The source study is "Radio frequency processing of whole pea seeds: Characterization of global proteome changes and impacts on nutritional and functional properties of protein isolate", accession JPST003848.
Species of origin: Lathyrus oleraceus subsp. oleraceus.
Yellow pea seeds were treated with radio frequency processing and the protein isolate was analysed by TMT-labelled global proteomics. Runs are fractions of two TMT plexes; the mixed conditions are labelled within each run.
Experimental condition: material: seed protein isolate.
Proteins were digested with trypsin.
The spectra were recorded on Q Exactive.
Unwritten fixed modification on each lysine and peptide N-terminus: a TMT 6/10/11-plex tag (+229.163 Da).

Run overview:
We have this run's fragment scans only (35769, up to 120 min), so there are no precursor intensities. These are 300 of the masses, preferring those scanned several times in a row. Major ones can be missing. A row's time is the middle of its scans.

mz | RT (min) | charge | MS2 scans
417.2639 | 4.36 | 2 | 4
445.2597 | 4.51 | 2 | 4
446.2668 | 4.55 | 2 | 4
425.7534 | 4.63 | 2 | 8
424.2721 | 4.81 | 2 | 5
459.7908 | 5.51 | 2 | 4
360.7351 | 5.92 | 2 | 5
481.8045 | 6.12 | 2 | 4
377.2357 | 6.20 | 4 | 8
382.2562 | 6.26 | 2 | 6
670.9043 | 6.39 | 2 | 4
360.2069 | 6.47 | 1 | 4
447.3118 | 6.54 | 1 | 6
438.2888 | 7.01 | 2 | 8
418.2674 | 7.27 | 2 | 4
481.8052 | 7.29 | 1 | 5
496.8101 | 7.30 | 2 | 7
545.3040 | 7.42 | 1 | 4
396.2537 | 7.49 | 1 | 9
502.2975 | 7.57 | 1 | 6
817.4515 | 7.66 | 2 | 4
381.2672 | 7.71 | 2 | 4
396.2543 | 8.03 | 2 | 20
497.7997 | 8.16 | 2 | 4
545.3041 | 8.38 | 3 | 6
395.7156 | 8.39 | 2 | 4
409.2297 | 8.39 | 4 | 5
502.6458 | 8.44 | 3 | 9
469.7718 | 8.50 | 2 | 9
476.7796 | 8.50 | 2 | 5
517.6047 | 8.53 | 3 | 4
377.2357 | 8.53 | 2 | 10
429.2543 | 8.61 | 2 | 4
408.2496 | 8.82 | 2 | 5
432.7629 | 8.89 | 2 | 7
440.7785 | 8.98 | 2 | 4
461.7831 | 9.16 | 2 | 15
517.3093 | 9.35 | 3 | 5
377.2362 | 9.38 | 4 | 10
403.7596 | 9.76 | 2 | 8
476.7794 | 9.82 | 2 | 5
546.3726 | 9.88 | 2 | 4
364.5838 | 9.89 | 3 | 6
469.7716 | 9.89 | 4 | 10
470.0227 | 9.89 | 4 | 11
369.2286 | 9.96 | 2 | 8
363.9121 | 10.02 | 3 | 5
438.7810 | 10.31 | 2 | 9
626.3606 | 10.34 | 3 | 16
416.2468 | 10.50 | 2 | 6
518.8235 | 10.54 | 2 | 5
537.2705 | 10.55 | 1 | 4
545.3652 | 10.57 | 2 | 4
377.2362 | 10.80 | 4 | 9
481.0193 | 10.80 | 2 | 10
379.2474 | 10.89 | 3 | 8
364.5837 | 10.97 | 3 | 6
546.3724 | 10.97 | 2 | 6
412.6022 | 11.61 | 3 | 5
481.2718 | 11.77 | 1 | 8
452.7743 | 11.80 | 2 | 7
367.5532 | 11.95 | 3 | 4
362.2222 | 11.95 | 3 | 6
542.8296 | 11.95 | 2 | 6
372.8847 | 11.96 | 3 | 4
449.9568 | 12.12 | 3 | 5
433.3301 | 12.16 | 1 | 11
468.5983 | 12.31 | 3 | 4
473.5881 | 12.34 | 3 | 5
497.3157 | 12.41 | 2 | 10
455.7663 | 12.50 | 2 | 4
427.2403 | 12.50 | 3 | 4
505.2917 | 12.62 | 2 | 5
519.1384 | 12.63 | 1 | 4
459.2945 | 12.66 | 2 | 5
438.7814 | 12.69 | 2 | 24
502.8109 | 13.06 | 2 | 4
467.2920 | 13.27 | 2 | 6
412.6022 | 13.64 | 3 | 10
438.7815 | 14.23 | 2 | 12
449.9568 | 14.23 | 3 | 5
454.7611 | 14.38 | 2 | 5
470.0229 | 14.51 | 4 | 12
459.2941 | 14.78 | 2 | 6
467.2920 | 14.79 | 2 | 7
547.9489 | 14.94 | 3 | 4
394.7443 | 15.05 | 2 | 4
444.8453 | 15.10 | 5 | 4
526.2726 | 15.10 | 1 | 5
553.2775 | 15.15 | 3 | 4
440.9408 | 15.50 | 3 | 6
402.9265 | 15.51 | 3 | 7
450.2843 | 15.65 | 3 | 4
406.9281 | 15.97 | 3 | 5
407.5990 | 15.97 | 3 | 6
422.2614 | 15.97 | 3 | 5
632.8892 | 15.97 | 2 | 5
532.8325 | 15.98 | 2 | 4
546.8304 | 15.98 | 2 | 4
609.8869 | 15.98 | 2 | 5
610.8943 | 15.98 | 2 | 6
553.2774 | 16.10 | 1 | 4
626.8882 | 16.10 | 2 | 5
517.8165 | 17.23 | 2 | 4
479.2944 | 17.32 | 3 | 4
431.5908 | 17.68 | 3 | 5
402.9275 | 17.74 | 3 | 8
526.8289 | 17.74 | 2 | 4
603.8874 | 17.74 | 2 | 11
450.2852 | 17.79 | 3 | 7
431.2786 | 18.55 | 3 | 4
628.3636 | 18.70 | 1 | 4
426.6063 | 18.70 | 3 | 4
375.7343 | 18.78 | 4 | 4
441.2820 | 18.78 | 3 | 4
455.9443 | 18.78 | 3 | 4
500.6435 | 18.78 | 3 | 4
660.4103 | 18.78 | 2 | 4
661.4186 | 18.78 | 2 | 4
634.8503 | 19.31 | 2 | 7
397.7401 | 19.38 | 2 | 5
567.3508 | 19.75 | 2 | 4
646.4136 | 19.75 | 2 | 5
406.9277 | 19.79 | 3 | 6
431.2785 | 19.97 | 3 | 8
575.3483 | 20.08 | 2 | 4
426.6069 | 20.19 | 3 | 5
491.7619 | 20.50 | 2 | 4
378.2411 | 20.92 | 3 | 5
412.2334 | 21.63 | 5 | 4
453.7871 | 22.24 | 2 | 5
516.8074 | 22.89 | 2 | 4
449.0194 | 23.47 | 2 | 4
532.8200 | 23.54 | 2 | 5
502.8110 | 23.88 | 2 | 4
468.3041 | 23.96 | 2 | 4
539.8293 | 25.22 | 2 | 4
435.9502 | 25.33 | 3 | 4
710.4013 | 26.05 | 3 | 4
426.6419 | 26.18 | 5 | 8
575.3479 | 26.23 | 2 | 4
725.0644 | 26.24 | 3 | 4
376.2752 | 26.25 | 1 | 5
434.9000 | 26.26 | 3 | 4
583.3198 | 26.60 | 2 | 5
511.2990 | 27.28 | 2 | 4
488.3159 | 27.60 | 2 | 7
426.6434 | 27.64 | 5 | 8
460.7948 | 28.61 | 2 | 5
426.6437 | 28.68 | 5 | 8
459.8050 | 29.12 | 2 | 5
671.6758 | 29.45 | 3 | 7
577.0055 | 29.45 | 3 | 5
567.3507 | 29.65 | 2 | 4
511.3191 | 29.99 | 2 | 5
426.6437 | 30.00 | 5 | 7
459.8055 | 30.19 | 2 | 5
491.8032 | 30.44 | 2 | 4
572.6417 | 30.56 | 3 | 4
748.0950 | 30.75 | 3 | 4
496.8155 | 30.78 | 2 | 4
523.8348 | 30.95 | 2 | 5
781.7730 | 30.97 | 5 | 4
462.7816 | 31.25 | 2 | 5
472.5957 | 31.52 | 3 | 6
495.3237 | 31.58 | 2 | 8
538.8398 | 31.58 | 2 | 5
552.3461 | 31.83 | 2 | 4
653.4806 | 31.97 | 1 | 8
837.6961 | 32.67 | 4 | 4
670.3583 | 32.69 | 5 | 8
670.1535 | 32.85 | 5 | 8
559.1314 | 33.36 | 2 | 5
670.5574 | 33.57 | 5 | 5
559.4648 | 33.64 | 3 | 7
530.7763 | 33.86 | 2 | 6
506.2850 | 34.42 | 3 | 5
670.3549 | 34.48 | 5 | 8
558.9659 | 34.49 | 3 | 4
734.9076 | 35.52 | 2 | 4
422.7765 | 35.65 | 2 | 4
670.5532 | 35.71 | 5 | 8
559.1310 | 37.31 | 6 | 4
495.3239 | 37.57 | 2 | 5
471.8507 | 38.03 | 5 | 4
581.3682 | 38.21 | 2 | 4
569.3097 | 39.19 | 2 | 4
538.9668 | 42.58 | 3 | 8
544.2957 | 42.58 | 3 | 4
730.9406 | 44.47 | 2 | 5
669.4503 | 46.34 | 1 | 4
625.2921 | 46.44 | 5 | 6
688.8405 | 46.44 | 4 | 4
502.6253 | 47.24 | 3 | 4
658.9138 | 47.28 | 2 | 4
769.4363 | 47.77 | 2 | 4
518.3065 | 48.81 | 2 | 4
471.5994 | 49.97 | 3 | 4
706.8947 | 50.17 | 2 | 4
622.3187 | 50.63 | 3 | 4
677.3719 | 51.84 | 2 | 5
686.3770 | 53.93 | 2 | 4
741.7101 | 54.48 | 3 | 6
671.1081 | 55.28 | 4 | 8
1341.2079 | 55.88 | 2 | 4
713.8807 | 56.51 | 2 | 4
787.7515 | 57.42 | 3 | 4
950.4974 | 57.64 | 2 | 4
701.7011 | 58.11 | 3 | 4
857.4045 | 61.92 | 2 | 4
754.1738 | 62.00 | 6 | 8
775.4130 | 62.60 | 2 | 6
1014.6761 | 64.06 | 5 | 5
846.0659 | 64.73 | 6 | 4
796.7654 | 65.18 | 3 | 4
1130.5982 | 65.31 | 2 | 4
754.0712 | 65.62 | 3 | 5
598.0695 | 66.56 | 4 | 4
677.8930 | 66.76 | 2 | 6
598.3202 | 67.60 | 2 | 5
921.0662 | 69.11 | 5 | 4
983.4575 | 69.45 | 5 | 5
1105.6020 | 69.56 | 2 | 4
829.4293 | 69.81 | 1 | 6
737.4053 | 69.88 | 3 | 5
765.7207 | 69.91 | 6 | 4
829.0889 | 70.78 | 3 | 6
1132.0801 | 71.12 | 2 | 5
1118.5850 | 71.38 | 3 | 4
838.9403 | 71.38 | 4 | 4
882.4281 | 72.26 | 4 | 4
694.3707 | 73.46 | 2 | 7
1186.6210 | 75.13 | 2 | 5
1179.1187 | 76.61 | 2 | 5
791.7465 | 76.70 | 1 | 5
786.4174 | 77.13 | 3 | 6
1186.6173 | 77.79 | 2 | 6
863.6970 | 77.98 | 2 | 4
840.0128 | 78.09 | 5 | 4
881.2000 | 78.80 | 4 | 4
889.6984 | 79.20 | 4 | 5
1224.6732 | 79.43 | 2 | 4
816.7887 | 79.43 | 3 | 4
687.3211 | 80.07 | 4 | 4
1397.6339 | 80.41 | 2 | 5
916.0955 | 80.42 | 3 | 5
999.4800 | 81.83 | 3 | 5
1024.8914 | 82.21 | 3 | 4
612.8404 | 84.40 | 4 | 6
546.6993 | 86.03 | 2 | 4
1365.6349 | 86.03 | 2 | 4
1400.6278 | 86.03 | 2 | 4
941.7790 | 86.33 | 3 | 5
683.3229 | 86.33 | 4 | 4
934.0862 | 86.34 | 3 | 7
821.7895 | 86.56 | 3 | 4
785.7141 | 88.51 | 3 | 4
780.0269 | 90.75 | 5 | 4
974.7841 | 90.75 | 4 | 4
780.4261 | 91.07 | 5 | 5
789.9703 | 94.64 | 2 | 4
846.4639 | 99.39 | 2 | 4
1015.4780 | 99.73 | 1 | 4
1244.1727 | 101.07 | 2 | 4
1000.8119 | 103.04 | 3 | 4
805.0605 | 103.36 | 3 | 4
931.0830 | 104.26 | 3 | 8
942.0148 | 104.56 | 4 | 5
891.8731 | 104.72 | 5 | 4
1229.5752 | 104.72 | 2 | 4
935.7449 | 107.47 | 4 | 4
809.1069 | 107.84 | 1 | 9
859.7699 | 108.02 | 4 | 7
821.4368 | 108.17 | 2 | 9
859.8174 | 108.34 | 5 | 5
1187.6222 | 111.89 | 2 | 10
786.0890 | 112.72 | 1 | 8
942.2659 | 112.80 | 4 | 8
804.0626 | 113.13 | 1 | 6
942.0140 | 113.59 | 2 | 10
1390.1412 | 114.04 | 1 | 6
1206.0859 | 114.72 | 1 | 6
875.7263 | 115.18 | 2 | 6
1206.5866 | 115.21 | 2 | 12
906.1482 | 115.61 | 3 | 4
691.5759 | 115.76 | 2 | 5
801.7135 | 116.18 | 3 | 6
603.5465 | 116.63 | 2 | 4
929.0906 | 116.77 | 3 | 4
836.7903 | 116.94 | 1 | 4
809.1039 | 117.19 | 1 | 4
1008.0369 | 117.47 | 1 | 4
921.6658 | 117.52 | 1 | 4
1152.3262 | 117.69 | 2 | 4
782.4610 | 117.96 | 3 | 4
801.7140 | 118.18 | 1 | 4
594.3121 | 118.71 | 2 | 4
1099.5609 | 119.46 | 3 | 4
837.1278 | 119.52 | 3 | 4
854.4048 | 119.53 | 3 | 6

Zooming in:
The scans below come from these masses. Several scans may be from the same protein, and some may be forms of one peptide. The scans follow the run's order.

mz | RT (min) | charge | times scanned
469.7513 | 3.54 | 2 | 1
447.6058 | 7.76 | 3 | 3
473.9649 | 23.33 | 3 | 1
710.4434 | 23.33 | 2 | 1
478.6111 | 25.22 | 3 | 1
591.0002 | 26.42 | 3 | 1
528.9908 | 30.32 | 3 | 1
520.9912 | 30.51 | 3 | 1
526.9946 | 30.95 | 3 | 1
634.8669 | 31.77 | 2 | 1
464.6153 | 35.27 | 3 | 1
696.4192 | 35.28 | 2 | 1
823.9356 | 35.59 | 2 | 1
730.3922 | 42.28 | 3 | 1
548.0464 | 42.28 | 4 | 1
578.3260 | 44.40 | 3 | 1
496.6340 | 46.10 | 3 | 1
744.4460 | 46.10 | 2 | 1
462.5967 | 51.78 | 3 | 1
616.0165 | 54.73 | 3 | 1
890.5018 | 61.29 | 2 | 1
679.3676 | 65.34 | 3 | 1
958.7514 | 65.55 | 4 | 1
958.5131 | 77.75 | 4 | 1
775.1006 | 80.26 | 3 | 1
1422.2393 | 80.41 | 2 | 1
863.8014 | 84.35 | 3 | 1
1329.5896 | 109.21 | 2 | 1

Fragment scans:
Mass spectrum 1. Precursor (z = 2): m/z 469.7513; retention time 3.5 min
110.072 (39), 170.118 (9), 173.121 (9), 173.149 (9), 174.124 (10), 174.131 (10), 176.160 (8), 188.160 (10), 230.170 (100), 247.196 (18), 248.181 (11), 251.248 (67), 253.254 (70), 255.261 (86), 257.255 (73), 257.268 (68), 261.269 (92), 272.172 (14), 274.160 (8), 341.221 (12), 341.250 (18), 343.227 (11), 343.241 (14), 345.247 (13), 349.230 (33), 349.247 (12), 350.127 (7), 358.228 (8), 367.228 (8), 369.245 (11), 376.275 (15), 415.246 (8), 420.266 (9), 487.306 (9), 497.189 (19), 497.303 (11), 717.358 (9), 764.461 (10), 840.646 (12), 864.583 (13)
What each peak is: none
What it could be: no confident match

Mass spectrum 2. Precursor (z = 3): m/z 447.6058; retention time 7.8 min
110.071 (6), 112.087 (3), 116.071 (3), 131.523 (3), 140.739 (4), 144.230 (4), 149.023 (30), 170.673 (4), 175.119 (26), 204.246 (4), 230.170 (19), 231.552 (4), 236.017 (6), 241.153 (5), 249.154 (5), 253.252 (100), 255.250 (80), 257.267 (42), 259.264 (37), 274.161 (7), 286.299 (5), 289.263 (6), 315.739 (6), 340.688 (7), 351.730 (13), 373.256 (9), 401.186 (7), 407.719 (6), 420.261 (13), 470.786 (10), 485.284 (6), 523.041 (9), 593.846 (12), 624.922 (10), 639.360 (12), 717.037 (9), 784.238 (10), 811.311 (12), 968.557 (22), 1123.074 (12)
What each peak is: 175.119 [y_1] | 373.256 [y_3] | 639.360 [y_5] | 351.730 [b_2^2+] | 420.261 [b_3^2+] | 968.557 [b_4] | 110.071 [Imm-H] | 112.087 [Imm-R-NH3] | 230.170 [cleaved tag]
What it could be:
1. KDHEVVR (prob. 0.50)
From: TMEM205-like domain-containing protein (KIW84_074683, A0A9D4ZYX6), if the peptide is right

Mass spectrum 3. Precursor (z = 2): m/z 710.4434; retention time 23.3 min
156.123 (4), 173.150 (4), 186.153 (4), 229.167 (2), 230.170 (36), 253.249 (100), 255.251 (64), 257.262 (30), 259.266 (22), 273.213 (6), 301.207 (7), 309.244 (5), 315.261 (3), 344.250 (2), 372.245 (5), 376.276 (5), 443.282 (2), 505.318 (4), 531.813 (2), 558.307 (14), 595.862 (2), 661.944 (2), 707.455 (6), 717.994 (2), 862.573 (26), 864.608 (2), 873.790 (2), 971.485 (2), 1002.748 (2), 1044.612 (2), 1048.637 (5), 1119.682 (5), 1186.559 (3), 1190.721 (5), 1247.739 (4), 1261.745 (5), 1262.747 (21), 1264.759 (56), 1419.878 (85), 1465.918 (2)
What each peak is: 376.276 [y_1] | 505.318 [y_2] | 862.573 [y_3] | 1048.637 [y_5] | 1119.682 [y_6] | 301.207 [b_1] | 372.245 [b_2] | 443.282 [b_3] | 558.307 [b_4] | 1044.612 [b_6] | 273.213 [a_1] | 344.250 [a_2] | 1419.878 [precursor] | 230.170 [cleaved tag]
What it could be:
1. AAADKEK (prob. 0.90)
From: 60S ribosomal protein L26A (KIW84_020132, A0A9D5B266)

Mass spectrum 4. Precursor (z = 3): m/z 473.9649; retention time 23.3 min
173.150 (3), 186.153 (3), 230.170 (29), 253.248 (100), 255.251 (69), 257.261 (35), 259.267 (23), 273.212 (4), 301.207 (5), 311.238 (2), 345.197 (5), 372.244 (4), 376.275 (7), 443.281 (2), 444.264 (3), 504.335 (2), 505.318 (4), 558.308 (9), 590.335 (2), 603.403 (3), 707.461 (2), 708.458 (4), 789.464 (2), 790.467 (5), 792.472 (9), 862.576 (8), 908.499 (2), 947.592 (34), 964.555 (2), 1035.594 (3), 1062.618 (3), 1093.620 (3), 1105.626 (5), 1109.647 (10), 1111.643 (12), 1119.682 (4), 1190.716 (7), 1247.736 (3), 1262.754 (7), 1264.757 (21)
The same neutral mass as scan 3, in a different charge state and at about the same time. Recurring here: that scan's b_1, b_2, b_3, b_4, y_1, y_2, y_3 and y_6.
What each peak is: 376.275 [y_1] | 505.318 [y_2] | 862.576 [y_3] | 1119.682 [y_6] | 301.207 [b_1] | 372.244 [b_2] | 443.281 [b_3] | 558.308 [b_4] | 273.212 [a_1] | 230.170 [cleaved tag]
What it could be:
1. AAADKEK (prob. 0.90)
From: 60S ribosomal protein L26A (KIW84_020132, A0A9D5B266)

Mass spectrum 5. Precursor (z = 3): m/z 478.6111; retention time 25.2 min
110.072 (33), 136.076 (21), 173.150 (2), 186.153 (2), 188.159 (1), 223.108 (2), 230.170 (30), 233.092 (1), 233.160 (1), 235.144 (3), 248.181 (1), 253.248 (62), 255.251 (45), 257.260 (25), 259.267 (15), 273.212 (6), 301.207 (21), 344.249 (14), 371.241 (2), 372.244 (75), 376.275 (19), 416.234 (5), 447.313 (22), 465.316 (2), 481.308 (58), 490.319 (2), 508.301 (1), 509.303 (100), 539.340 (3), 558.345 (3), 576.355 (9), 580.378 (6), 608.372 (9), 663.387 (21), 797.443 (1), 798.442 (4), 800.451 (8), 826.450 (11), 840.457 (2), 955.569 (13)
What each peak is: 376.275 [y_1] | 447.313 [y_2] | 576.355 [y_3] | 663.387 [y_4] | 826.450 [y_5] | 301.207 [b_1] | 372.244 [b_2] | 509.303 [b_3] | 608.372 [b_4] | 558.345 [y_3-H2O] | 840.457 [b_6-H2O] | 273.212 [a_1] | 344.249 [a_2] | 481.308 [a_3] | 580.378 [a_4] | 110.072 [Imm-H] | 136.076 [Imm-Y] | 230.170 [cleaved tag]
What it could be:
1. AAHVYSEAK (prob. 0.99)
From: Galactokinase (KIW84_040829, A0A9D5AQB7)

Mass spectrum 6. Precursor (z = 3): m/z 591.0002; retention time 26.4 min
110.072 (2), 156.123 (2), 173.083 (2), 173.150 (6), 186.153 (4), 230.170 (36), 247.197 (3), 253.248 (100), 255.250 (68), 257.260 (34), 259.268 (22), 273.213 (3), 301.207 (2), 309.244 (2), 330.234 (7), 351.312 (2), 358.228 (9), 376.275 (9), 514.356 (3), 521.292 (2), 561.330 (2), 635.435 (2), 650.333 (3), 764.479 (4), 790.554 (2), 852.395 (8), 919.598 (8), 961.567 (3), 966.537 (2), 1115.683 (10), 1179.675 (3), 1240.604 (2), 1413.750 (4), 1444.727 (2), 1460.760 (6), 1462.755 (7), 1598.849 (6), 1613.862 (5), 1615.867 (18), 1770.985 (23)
What each peak is: 376.275 [y_1] | 790.554 [y_3] | 919.598 [y_4] | 561.330 [y_6^2+] | 1413.750 [y_8] | 358.228 [b_1] | 521.292 [b_2] | 650.333 [b_3] | 852.395 [b_5] | 330.234 [a_1] | 1770.985 [precursor] | 230.170 [cleaved tag]
What it could be:
1. QYESDEGKK (prob. 0.90)
From: 60S ribosomal protein L3 (KIW84_065169, A0A9D4WFY5)

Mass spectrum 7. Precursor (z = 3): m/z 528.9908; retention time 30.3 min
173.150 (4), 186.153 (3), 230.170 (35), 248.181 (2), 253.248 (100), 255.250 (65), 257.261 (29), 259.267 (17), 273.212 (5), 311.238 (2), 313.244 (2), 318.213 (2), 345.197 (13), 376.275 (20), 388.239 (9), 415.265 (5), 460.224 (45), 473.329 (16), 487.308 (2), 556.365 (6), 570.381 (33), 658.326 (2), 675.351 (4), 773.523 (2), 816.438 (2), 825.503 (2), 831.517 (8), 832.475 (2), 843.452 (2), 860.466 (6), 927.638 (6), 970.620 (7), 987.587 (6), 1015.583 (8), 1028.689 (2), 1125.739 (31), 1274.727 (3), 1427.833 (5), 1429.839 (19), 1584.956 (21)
What each peak is: 376.275 [y_1] | 473.329 [y_2] | 570.381 [y_3] | 927.638 [y_4] | 1028.689 [y_5] | 1125.739 [y_6] | 345.197 [b_1] | 460.224 [b_2] | 658.326 [b_4] | 1015.583 [b_5] | 987.587 [a_5] | 1584.956 [precursor] | 556.365 [internal PTK] | 230.170 [cleaved tag]
What it could be:
1. DDPTKPPK (prob. 0.99)
From: 60S ribosomal protein L3 (KIW84_065169, A0A9D4WFY5)

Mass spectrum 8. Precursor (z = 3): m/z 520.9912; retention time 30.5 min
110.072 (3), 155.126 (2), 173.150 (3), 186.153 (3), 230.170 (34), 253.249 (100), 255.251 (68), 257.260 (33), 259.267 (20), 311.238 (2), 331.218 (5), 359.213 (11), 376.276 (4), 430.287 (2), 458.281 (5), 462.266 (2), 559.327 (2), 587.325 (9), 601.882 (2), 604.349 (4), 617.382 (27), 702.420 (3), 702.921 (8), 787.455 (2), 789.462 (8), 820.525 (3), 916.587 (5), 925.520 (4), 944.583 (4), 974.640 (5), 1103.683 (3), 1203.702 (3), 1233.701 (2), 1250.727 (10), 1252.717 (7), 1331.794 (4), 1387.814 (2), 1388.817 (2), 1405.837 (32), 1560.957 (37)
What each peak is: 376.276 [y_1] | 617.382 [y_4] | 974.640 [y_5] | 1103.683 [y_6] | 601.882 [y_7^2+] | 359.213 [b_1] | 458.281 [b_2] | 587.325 [b_3] | 944.583 [b_4] | 331.218 [a_1] | 430.287 [a_2] | 559.327 [a_3] | 916.587 [a_4] | 1560.957 [precursor] | 230.170 [cleaved tag]
What it could be:
1. EVEKPGSK (prob. 0.99)
From: 60S ribosomal protein L3 (KIW84_065169, A0A9D4WFY5)

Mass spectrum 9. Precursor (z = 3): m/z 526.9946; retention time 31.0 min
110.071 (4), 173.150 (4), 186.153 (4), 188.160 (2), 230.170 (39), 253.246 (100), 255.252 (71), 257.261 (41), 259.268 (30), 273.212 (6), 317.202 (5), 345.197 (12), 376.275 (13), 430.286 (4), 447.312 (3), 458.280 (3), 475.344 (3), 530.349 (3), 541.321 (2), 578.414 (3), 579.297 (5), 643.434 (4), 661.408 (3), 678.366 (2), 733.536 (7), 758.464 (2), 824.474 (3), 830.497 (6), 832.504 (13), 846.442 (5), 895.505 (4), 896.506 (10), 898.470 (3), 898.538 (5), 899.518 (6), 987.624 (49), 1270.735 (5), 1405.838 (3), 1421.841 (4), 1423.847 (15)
What each peak is: 376.275 [y_1] | 733.536 [y_2] | 846.442 [b_6] | 273.212 [a_1] | 230.170 [cleaved tag]
What it could be:
1. ASETIDKK (prob. 0.30)
From: TMEM205-like domain-containing protein (KIW84_074683, A0A9D4ZYX6), if the peptide is right

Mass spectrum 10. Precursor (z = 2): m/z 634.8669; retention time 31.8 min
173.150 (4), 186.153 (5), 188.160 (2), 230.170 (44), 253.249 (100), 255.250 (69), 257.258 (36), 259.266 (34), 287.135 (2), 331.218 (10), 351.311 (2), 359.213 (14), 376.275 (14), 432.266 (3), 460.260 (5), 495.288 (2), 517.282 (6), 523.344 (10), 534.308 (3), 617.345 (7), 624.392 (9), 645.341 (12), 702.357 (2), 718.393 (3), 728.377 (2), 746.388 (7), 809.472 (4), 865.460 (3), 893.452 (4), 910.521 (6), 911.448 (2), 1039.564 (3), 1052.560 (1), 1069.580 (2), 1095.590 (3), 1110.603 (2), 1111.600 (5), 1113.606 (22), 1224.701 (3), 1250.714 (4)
What each peak is: 376.275 [y_1] | 523.344 [y_2] | 624.392 [y_3] | 809.472 [y_5] | 910.521 [y_6] | 359.213 [b_1] | 460.260 [b_2] | 517.282 [b_3] | 645.341 [b_4] | 746.388 [b_5] | 893.452 [b_6] | 728.377 [b_5-H2O] | 331.218 [a_1] | 432.266 [a_2] | 617.345 [a_4] | 718.393 [a_5] | 865.460 [a_6] | 287.135 [internal TGQ] | 230.170 [cleaved tag]
What it could be:
1. ETGQTFK (prob. 0.99)
From: TMEM205-like domain-containing protein (KIW84_074683, A0A9D4ZYX6)

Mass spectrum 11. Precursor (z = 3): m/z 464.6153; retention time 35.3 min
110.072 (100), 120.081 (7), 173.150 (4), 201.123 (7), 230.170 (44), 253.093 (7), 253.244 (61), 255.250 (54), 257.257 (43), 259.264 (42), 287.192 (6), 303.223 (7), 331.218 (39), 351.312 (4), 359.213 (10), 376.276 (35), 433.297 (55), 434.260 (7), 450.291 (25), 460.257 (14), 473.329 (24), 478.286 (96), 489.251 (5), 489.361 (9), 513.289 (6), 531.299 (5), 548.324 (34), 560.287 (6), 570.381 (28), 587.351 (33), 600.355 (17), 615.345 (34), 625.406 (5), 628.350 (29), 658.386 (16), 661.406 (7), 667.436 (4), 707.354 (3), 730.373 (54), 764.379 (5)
What each peak is: 376.276 [y_1] | 473.329 [y_2] | 570.381 [y_3] | 667.436 [y_4] | 359.213 [b_1] | 460.257 [b_2] | 628.350 [b_4] | 331.218 [a_1] | 600.355 [a_4] | 230.170 [cleaved tag]
What it could be:
1. ETPAPPPPK (prob. 0.98)
From: Acetyltransferase component of pyruvate dehydrogenase complex (KIW84_045811, A0A9D5AXP6)

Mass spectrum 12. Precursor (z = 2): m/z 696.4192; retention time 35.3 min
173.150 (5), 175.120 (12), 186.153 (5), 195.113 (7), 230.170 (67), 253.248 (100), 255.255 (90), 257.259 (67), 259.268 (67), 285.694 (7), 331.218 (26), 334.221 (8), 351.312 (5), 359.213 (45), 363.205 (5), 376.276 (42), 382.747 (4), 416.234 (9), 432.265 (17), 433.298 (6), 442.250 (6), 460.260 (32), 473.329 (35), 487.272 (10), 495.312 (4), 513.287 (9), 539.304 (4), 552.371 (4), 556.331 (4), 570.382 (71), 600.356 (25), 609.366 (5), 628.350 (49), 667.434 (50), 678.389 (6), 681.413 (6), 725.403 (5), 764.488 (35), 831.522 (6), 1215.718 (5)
Same neutral mass as scan 11, in a different charge state and at about the same time. The peaks in common include that scan's b_1, b_2, b_4, y_1, y_2, y_3 and y_4.
What each peak is: 376.276 [y_1] | 473.329 [y_2] | 570.382 [y_3] | 667.434 [y_4] | 334.221 [y_4^2+] | 764.488 [y_5] | 382.747 [y_5^2+] | 359.213 [b_1] | 460.260 [b_2] | 628.350 [b_4] | 725.403 [b_5] | 552.371 [y_3-H2O] | 442.250 [b_2-H2O] | 539.304 [b_3-H2O] | 331.218 [a_1] | 432.265 [a_2] | 600.356 [a_4] | 195.113 [internal PP] | 363.205 [internal PAPP] | 230.170 [cleaved tag]
What it could be:
1. ETPAPPPPK (prob. 0.99)
From: Acetyltransferase component of pyruvate dehydrogenase complex (KIW84_045811, A0A9D5AXP6)

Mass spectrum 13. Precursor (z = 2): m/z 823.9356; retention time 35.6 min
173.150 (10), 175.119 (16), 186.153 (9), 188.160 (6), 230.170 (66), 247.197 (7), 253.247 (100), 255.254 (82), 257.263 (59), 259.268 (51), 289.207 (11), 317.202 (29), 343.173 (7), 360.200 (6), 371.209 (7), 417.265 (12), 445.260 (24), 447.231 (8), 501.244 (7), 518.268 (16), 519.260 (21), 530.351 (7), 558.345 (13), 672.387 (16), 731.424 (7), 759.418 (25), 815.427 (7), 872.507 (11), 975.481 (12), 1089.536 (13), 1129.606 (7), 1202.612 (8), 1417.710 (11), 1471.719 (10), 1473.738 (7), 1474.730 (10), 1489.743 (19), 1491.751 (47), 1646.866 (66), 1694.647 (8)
What each peak is: 175.119 [y_1] | 360.200 [y_4] | 447.231 [y_5] | 518.268 [y_6] | 975.481 [y_10] | 1089.536 [y_11] | 1202.612 [y_12] | 317.202 [b_1] | 445.260 [b_2] | 558.345 [b_3] | 672.387 [b_4] | 759.418 [b_5] | 872.507 [b_6] | 1129.606 [b_8] | 343.173 [y_4-NH3] | 501.244 [y_6-NH3] | 289.207 [a_1] | 417.265 [a_2] | 530.351 [a_3] | 731.424 [a_5] | 815.427 [precursor-NH3^2+] | 1646.866 [precursor] | 230.170 [cleaved tag]
What it could be:
1. SQLNSLQEASGGAR (prob. 0.99)
From: Acetyltransferase component of pyruvate dehydrogenase complex (KIW84_045811, A0A9D5AXP6)

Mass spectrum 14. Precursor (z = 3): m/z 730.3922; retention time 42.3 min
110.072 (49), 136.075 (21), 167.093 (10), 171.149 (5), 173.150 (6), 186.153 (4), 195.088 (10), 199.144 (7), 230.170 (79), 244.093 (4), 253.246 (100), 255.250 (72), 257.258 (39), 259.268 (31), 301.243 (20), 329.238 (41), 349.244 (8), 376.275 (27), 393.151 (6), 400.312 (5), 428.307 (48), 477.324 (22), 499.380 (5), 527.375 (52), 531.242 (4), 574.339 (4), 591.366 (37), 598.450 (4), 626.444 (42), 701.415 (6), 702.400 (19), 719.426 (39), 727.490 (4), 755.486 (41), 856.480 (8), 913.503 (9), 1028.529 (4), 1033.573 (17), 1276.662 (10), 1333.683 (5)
What each peak is: 376.275 [y_1] | 477.324 [y_2] | 591.366 [y_3] | 719.426 [y_4] | 856.480 [y_5] | 913.503 [y_6] | 1028.529 [y_7] | 329.238 [b_1] | 428.307 [b_2] | 527.375 [b_3] | 626.444 [b_4] | 755.486 [b_5] | 1033.573 [b_7] | 1276.662 [b_9] | 1333.683 [b_10] | 574.339 [y_3-NH3] | 701.415 [y_4-H2O] | 702.400 [y_4-NH3] | 301.243 [a_1] | 400.312 [a_2] | 499.380 [a_3] | 598.450 [a_4] | 727.490 [a_5] | 167.093 [internal GH-CO] | 171.149 [internal VV-CO] | 195.088 [internal GH] | 199.144 [internal VV] | 244.093 [internal DQ] | 110.072 [Imm-H] | 136.075 [Imm-Y] | 230.170 [cleaved tag]
What it could be:
1. VVVVEYDQDGHQNTK (prob. 0.99)
From: TMEM205-like domain-containing protein (KIW84_074683, A0A9D4ZYX6)

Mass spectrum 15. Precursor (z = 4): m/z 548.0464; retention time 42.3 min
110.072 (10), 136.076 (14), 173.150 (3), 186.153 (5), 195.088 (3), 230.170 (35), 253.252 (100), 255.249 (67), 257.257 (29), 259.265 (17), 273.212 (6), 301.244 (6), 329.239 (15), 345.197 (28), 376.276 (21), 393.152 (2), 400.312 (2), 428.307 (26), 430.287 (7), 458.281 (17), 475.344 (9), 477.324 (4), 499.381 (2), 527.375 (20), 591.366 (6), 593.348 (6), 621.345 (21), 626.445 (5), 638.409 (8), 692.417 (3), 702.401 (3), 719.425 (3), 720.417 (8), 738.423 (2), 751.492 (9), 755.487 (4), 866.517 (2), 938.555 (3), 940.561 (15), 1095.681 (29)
The same neutral mass as scan 14, at another charge and at about the same time. The peaks in common include scan 14's b_2, b_3, b_4, b_5, y_1, y_2, y_3 and y_4.
What each peak is: 376.276 [y_1] | 477.324 [y_2] | 591.366 [y_3] | 719.425 [y_4] | 329.239 [b_1] | 428.307 [b_2] | 527.375 [b_3] | 626.445 [b_4] | 755.487 [b_5] | 702.401 [y_4-NH3] | 301.244 [a_1] | 400.312 [a_2] | 499.381 [a_3] | 110.072 [Imm-H] | 136.076 [Imm-Y] | 230.170 [cleaved tag]
What it could be:
1. VVVVEYDQDGHQNTK (prob. 0.99)
From: TMEM205-like domain-containing protein (KIW84_074683, A0A9D4ZYX6)

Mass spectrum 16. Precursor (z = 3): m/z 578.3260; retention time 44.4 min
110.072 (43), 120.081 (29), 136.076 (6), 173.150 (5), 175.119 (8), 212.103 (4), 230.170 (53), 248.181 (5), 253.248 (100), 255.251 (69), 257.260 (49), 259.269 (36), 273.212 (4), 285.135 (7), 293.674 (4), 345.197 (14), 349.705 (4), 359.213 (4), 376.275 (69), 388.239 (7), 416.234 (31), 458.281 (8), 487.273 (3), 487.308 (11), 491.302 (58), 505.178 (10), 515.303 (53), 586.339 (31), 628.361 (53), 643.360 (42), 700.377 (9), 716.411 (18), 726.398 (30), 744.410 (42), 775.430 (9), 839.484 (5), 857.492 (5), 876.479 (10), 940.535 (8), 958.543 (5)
What each peak is: 376.275 [y_1] | 491.302 [y_2] | 628.361 [y_3] | 775.430 [y_4] | 876.479 [y_5] | 345.197 [b_1] | 416.234 [b_2] | 515.303 [b_3] | 586.339 [b_4] | 643.360 [b_5] | 744.410 [b_6] | 857.492 [b_7] | 958.543 [b_8] | 726.398 [b_6-H2O] | 839.484 [b_7-H2O] | 940.535 [b_8-H2O] | 388.239 [a_2] | 487.308 [a_3] | 716.411 [a_6] | 285.135 [internal FH] | 110.072 [Imm-H] | 120.081 [Imm-F] | 230.170 [cleaved tag]
What it could be:
1. DAVAGTITFHDK (prob. 0.99)
From: Malate synthase (KIW84_045377, A0A9D4XIW6)

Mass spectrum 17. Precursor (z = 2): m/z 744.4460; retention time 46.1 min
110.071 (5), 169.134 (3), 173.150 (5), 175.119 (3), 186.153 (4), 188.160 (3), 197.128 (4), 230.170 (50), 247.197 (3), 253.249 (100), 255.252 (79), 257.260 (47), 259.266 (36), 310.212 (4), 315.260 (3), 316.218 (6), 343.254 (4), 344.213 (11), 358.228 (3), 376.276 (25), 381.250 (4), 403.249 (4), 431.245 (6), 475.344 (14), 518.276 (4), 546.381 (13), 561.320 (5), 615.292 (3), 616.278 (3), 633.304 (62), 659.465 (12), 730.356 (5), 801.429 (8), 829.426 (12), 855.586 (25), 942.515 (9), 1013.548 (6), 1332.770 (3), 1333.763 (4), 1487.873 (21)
What each peak is: 376.276 [y_1] | 475.344 [y_2] | 546.381 [y_3] | 659.465 [y_4] | 855.586 [y_6] | 344.213 [b_1] | 431.245 [b_2] | 518.276 [b_3] | 633.304 [b_4] | 730.356 [b_5] | 829.426 [b_6] | 942.515 [b_7] | 1013.548 [b_8] | 615.292 [b_4-H2O] | 616.278 [b_4-NH3] | 316.218 [a_1] | 403.249 [a_2] | 801.429 [a_6] | 1487.873 [precursor] | 310.212 [internal PVL] | 381.250 [internal PVLA] | 230.170 [cleaved tag]
What it could be:
1. NSSDPVLAVK (prob. 0.99)
From: Galactokinase (KIW84_040829, A0A9D5AQB7)

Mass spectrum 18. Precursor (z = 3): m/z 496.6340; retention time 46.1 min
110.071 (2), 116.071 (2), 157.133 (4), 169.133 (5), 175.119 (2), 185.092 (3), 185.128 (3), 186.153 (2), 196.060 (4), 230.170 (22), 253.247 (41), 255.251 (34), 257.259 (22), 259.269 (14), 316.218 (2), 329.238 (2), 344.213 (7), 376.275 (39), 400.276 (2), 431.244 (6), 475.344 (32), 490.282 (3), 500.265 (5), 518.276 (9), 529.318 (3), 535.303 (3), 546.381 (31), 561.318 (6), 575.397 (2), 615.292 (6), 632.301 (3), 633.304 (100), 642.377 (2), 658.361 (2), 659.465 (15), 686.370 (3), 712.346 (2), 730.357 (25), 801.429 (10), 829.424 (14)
The same neutral mass as scan 17, at another charge and at about the same time. Shared peaks include that scan's b_3, b_4, b_5, b_6, y_1, y_2, y_3 and y_4.
What each peak is: 376.275 [y_1] | 475.344 [y_2] | 546.381 [y_3] | 659.465 [y_4] | 344.213 [b_1] | 431.244 [b_2] | 518.276 [b_3] | 633.304 [b_4] | 730.357 [b_5] | 829.424 [b_6] | 500.265 [b_3-H2O] | 615.292 [b_4-H2O] | 712.346 [b_5-H2O] | 316.218 [a_1] | 490.282 [a_3] | 801.429 [a_6] | 157.133 [internal LA-CO] | 185.128 [internal LA] | 230.170 [cleaved tag]
What it could be:
1. NSSDPVLAVK (prob. 0.99)
From: Galactokinase (KIW84_040829, A0A9D5AQB7)

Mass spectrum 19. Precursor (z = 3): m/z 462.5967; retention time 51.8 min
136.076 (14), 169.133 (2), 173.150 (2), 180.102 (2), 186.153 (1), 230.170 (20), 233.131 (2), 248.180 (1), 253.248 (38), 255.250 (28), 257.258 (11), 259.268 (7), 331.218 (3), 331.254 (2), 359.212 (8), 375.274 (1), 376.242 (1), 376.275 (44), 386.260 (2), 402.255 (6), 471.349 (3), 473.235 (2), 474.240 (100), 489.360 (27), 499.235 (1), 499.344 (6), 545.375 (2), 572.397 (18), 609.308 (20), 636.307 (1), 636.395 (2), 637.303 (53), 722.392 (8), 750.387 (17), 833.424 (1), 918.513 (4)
What each peak is: 376.275 [y_1] | 489.360 [y_2] | 636.395 [y_3] | 359.212 [b_1] | 474.240 [b_2] | 637.303 [b_3] | 750.387 [b_4] | 471.349 [y_2-H2O] | 572.397 [y_3-CH4SO] | 833.424 [b_5-CH4SO] | 331.218 [a_1] | 609.308 [a_3] | 722.392 [a_4] | 136.076 [Imm-Y] | 230.170 [cleaved tag]
What it could be:
1. EDYLM[Oxidation]IK (prob. 0.99)
From: 60S ribosomal protein L3 (KIW84_065169, A0A9D4WFY5)

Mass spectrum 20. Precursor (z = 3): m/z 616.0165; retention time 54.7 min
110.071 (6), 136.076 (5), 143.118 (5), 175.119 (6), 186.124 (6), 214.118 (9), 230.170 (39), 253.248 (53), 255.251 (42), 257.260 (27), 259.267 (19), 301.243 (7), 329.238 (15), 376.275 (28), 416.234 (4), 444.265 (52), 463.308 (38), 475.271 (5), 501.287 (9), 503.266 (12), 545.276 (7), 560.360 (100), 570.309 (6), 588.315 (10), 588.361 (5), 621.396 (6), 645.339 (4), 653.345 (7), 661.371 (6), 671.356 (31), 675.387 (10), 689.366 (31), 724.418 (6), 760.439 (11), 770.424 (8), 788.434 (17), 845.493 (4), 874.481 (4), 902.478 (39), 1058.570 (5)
What each peak is: 376.275 [y_1] | 463.308 [y_2] | 560.360 [y_3] | 675.387 [y_4] | 845.493 [y_6] | 329.238 [b_1] | 444.265 [b_2] | 501.287 [b_3] | 588.315 [b_4] | 689.366 [b_5] | 788.434 [b_6] | 902.478 [b_7] | 1058.570 [b_9] | 570.309 [b_4-H2O] | 671.356 [b_5-H2O] | 770.424 [b_6-H2O] | 301.243 [a_1] | 661.371 [a_5] | 760.439 [a_6] | 874.481 [a_7] | 186.124 [internal VN-CO] | 214.118 [internal VN] | 230.170 [cleaved tag]
What it could be:
1. VN[Deamidated]GSTVNVGLDPSK (prob. 0.99)
From: 60S ribosomal protein L26A (KIW84_020132, A0A9D5B266)

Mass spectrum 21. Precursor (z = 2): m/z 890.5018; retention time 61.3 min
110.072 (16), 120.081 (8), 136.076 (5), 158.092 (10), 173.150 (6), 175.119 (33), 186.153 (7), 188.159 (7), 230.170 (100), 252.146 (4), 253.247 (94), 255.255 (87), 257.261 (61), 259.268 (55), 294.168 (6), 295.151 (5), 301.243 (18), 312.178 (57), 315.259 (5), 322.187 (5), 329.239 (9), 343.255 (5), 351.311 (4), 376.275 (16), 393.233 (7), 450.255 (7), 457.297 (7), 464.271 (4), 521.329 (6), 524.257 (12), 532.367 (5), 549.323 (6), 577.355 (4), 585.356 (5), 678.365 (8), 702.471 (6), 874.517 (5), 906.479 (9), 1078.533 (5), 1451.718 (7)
What each peak is: 376.275 [y_1] | 532.367 [y_3] | 702.471 [y_5] | 874.517 [y_7] | 393.233 [b_1] | 450.255 [b_2] | 549.323 [b_3] | 678.365 [b_4] | 906.479 [b_6] | 1078.533 [b_8] | 521.329 [a_3] | 136.076 [Imm-Y] | 230.170 [cleaved tag]
What it could be:
1. YGVELDGDGLGVK (prob. 0.90)
From: Malate synthase (KIW84_045377, A0A9D4XIW6)

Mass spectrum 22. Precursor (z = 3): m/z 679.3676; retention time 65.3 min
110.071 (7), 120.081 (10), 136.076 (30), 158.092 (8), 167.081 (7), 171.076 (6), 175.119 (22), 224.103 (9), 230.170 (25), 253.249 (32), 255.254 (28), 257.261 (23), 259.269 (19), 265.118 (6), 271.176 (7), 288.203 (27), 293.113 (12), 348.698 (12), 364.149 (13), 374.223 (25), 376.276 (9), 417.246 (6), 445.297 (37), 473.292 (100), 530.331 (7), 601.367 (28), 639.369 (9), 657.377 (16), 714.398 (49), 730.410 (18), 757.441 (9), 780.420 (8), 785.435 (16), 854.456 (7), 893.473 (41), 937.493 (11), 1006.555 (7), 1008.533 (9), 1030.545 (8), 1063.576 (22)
What each peak is: 175.119 [y_1] | 288.203 [y_2] | 417.246 [y_3] | 530.331 [y_4] | 601.367 [y_5] | 730.410 [y_6] | 893.473 [y_7] | 1006.555 [y_8] | 1063.576 [y_9] | 374.223 [b_2] | 473.292 [b_3] | 657.377 [b_5] | 714.398 [b_6] | 785.435 [b_7] | 1030.545 [b_10] | 158.092 [y_1-NH3] | 271.176 [y_2-NH3] | 639.369 [b_5-H2O] | 854.456 [b_8-H2O] | 445.297 [a_3] | 757.441 [a_7] | 265.118 [internal YE-CO] | 293.113 [internal YE] | 364.149 [internal YEA] | 136.076 [Imm-Y] | 230.170 [cleaved tag]
What it could be:
1. SGVPSGASTGIYEALELR (prob. 0.99)
From: phosphopyruvate hydratase (KIW84_010695, A0A9D4YKS0)

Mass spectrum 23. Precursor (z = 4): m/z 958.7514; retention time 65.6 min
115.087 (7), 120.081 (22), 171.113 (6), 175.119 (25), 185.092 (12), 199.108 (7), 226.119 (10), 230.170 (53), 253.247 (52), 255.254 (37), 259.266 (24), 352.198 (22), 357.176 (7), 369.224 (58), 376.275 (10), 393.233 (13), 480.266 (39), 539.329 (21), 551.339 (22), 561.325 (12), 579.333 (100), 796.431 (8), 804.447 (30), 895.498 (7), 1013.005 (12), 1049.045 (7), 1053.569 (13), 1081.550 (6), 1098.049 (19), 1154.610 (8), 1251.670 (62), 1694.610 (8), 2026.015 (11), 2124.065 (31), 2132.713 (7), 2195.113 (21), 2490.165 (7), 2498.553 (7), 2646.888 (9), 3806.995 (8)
What each peak is: 175.119 [y_1] | 369.224 [y_3] | 539.329 [y_5] | 796.431 [y_7] | 895.498 [y_8] | 1053.569 [y_10] | 1154.610 [y_11] | 1251.670 [y_12] | 393.233 [b_1] | 480.266 [b_2] | 579.333 [b_3] | 804.447 [b_5] | 1013.005 [b_13^2+] | 2124.065 [b_14] | 2195.113 [b_15] | 1098.049 [b_15^2+] | 352.198 [y_3-NH3] | 561.325 [b_3-H2O] | 551.339 [a_3] | 171.113 [internal VA] | 199.108 [internal TP] | 226.119 [internal PQ] | 357.176 [internal VQE] | 120.081 [Imm-F] | 230.170 [cleaved tag]
What it could be:
1. YSVPQFENDEDKNVAIATTPTSAVQEGIPPR (prob. 0.99)
From: Ubiquitin carboxyl-terminal hydrolase (KIW84_056941, A0A9D5AN76)

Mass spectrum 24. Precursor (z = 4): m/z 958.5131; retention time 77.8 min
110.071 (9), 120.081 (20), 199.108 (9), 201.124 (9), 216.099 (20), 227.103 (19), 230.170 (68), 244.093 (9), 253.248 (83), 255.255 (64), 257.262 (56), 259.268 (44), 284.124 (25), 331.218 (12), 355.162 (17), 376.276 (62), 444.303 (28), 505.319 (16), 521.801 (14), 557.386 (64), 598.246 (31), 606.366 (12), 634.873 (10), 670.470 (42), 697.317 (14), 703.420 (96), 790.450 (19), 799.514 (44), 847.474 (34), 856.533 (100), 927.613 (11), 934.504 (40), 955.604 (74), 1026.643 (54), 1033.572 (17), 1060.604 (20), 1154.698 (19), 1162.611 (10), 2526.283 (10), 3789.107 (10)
What each peak is: 376.276 [y_1] | 505.319 [y_2] | 606.366 [y_3] | 703.420 [y_4] | 790.450 [y_5] | 847.474 [y_6] | 934.504 [y_7] | 1033.572 [y_8] | 1162.611 [y_9] | 331.218 [b_1] | 444.303 [b_2] | 557.386 [b_3] | 670.470 [b_4] | 799.514 [b_5] | 856.533 [b_6] | 955.604 [b_7] | 1026.643 [b_8] | 1154.698 [b_9] | 927.613 [a_7] | 199.108 [internal PT] | 216.099 [internal NT] | 227.103 [internal PE] | 244.093 [internal NE] | 284.124 [internal PEG] | 355.162 [internal PEGA] | 598.246 [internal PEGANE] | 120.081 [Imm-F] | 230.170 [cleaved tag]
What it could be:
1. TLLIEGVAQNTNGSVFVPEGANEVEVSGSPTEK (prob. 0.90)
From: Calcium-transporting ATPase (KIW84_013955, A0A9D5GYH7)

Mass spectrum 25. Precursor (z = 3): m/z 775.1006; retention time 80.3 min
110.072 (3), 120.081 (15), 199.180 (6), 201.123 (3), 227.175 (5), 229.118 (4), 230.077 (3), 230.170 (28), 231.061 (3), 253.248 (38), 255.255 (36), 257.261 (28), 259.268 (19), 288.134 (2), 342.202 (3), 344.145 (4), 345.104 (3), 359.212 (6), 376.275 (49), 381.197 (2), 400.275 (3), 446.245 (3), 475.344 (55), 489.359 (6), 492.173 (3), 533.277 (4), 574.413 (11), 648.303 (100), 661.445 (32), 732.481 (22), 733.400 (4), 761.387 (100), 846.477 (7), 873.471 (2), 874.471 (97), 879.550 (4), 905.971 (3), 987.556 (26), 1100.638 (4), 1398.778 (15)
What each peak is: 376.275 [y_1] | 475.344 [y_2] | 574.413 [y_3] | 661.445 [y_4] | 732.481 [y_5] | 879.550 [y_6] | 359.212 [b_1] | 446.245 [b_2] | 533.277 [b_3] | 648.303 [b_4] | 761.387 [b_5] | 874.471 [b_6] | 987.556 [b_7] | 1100.638 [b_8] | 846.477 [a_6] | 199.180 [internal II-CO] | 201.123 [internal DI-CO] | 227.175 [internal II] | 229.118 [internal DI] | 230.077 [internal DN] | 231.061 [internal DD] | 342.202 [internal DII] | 344.145 [internal LDD] | 345.104 [internal DDN] | 492.173 [internal DDNF] | 120.081 [Imm-F] | 230.170 [cleaved tag]
What it could be:
1. ESSDIIILDDNFASVVK (prob. 0.99)
From: Calcium-transporting ATPase (KIW84_013955, A0A9D5GYH7)

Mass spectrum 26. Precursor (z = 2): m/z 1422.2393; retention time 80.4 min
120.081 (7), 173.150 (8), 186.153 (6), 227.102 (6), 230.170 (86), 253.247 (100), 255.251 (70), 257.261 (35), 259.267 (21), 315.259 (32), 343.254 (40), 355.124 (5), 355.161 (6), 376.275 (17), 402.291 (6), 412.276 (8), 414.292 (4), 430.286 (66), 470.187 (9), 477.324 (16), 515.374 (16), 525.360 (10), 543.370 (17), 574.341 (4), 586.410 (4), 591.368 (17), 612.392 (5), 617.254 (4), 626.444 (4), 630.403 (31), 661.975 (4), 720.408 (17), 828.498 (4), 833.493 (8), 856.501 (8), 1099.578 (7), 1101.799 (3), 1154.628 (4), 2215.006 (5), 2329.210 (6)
What each peak is: 376.275 [y_1] | 477.324 [y_2] | 591.368 [y_3] | 720.408 [y_4] | 833.493 [y_5] | 1154.628 [y_8] | 343.254 [b_1] | 430.286 [b_2] | 543.370 [b_3] | 630.403 [b_4] | 856.501 [b_6] | 1099.578 [b_8] | 574.341 [y_3-NH3] | 412.276 [b_2-H2O] | 525.360 [b_3-H2O] | 612.392 [b_4-H2O] | 315.259 [a_1] | 402.291 [a_2] | 515.374 [a_3] | 828.498 [a_6] | 227.102 [internal PE] | 355.161 [internal PEQ] | 470.187 [internal PEQD] | 617.254 [internal PEQDF] | 120.081 [Imm-F] | 230.170 [cleaved tag]
What it could be:
1. ISISPEQDFTNIDSSFIENTK (prob. 0.99)
From: TMEM205-like domain-containing protein (KIW84_074683, A0A9D4ZYX6)

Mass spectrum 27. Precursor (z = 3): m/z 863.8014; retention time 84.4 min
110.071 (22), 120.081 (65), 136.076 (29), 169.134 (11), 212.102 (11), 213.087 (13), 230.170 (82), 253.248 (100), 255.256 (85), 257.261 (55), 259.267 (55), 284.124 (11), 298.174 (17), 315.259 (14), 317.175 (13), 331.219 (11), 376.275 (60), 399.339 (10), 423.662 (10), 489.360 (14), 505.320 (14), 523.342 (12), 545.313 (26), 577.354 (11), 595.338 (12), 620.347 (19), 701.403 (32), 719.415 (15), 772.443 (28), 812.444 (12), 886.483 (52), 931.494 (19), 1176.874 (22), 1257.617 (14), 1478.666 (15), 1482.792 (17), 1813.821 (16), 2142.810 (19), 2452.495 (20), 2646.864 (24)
What each peak is: 376.275 [y_1] | 505.320 [y_2] | 620.347 [y_3] | 719.415 [y_4] | 931.494 [y_6] | 545.313 [b_3] | 701.403 [b_5] | 772.443 [b_6] | 886.483 [b_7] | 120.081 [Imm-F] | 230.170 [cleaved tag]
What it could be:
1. SLDVGANLFIGNLDPDVDEK (prob. 0.90)
From: Splicing factor 3B subunit 4 (KIW84_053531, A0A9D4WQP2)

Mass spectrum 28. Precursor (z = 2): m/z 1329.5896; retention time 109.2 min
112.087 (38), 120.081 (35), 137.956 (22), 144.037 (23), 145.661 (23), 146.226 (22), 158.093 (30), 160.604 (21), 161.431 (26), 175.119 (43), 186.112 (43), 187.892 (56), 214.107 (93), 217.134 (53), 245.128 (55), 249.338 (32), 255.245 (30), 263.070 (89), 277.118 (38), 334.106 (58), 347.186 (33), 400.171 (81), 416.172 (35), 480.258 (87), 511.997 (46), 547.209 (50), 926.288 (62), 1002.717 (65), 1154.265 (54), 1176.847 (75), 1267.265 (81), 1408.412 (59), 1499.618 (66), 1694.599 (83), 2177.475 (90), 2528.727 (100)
What each peak is: none
What it could be: none found

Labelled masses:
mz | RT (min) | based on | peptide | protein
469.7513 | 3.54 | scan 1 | unknown | -
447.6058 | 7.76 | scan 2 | KDHEVVR (uncertain) | TMEM205-like domain-containing protein (A0A9D4ZYX6), if the peptide is right
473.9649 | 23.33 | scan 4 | AAADKEK | 60S ribosomal protein L26A (A0A9D5B266)
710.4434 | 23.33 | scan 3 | AAADKEK | 60S ribosomal protein L26A (A0A9D5B266)
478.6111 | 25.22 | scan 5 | AAHVYSEAK | Galactokinase (A0A9D5AQB7)
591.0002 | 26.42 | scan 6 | QYESDEGKK | 60S ribosomal protein L3 (A0A9D4WFY5)
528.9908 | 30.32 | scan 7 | DDPTKPPK | 60S ribosomal protein L3 (A0A9D4WFY5)
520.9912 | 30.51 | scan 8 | EVEKPGSK | 60S ribosomal protein L3 (A0A9D4WFY5)
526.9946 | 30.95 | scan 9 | ASETIDKK (only a guess) | TMEM205-like domain-containing protein (A0A9D4ZYX6), if the peptide is right
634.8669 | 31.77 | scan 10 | ETGQTFK | TMEM205-like domain-containing protein (A0A9D4ZYX6)
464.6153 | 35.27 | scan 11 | ETPAPPPPK | Acetyltransferase component of pyruvate dehydrogenase complex (A0A9D5AXP6)
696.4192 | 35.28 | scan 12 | ETPAPPPPK | Acetyltransferase component of pyruvate dehydrogenase complex (A0A9D5AXP6)
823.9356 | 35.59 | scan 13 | SQLNSLQEASGGAR | Acetyltransferase component of pyruvate dehydrogenase complex (A0A9D5AXP6)
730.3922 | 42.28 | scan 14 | VVVVEYDQDGHQNTK | TMEM205-like domain-containing protein (A0A9D4ZYX6)
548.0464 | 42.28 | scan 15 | VVVVEYDQDGHQNTK | TMEM205-like domain-containing protein (A0A9D4ZYX6)
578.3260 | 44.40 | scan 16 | DAVAGTITFHDK | Malate synthase (A0A9D4XIW6)
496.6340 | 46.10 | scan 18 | NSSDPVLAVK | Galactokinase (A0A9D5AQB7)
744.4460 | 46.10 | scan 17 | NSSDPVLAVK | Galactokinase (A0A9D5AQB7)
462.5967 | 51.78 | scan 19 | EDYLM[Oxidation]IK | 60S ribosomal protein L3 (A0A9D4WFY5)
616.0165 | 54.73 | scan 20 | VN[Deamidated]GSTVNVGLDPSK | 60S ribosomal protein L26A (A0A9D5B266)
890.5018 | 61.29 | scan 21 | YGVELDGDGLGVK | Malate synthase (A0A9D4XIW6)
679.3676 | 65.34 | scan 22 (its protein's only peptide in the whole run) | SGVPSGASTGIYEALELR | phosphopyruvate hydratase (A0A9D4YKS0) (rests on one peptide)
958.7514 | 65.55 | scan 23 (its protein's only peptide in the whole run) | YSVPQFENDEDKNVAIATTPTSAVQEGIPPR | Ubiquitin carboxyl-terminal hydrolase (A0A9D5AN76) (rests on one peptide)
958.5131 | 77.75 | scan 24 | TLLIEGVAQNTNGSVFVPEGANEVEVSGSPTEK | Calcium-transporting ATPase (A0A9D5GYH7)
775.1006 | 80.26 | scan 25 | ESSDIIILDDNFASVVK | Calcium-transporting ATPase (A0A9D5GYH7)
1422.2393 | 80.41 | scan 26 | ISISPEQDFTNIDSSFIENTK | TMEM205-like domain-containing protein (A0A9D4ZYX6)
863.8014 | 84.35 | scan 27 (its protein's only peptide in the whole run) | SLDVGANLFIGNLDPDVDEK | Splicing factor 3B subunit 4 (A0A9D4WQP2) (rests on one peptide)
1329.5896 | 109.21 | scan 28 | unknown | -

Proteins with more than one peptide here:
- Scans 3, 4 and 20: 2 peptides of 60S ribosomal protein L26A (KIW84_020132, A0A9D5B266). These scans cover residues 95-108 and 132-138 of its 152 residues.
- Scans 5, 17 and 18: 2 peptides of Galactokinase (KIW84_040829, A0A9D5AQB7). These scans cover residues 310-319 and 366-374 of its 497 residues.
- Scans 6, 7, 8 and 19: 4 peptides of 60S ribosomal protein L3 (KIW84_065169, A0A9D4WFY5). These scans cover residues 35-42, 59-66, 136-144 and 323-329 of its 389 residues.
- Scans 10, 14, 15 and 26: 3 peptides of TMEM205-like domain-containing protein (KIW84_074683, A0A9D4ZYX6). These scans cover residues 131-166 and 297-303 of its 539 residues. Scans 2 and 9 may belong here too.
- Scans 11, 12 and 13: 2 peptides of Acetyltransferase component of pyruvate dehydrogenase complex (KIW84_045811, A0A9D5AXP6). These scans cover residues 220-228 and 360-373 of its 548 residues.
- Scans 16 and 21: 2 peptides of Malate synthase (KIW84_045377, A0A9D4XIW6). These scans cover residues 152-163 and 484-496 of its 566 residues.
- Scans 24 and 25: 2 peptides of Calcium-transporting ATPase (KIW84_013955, A0A9D5GYH7). These scans cover residues 536-568 and 832-848 of its 1092 residues.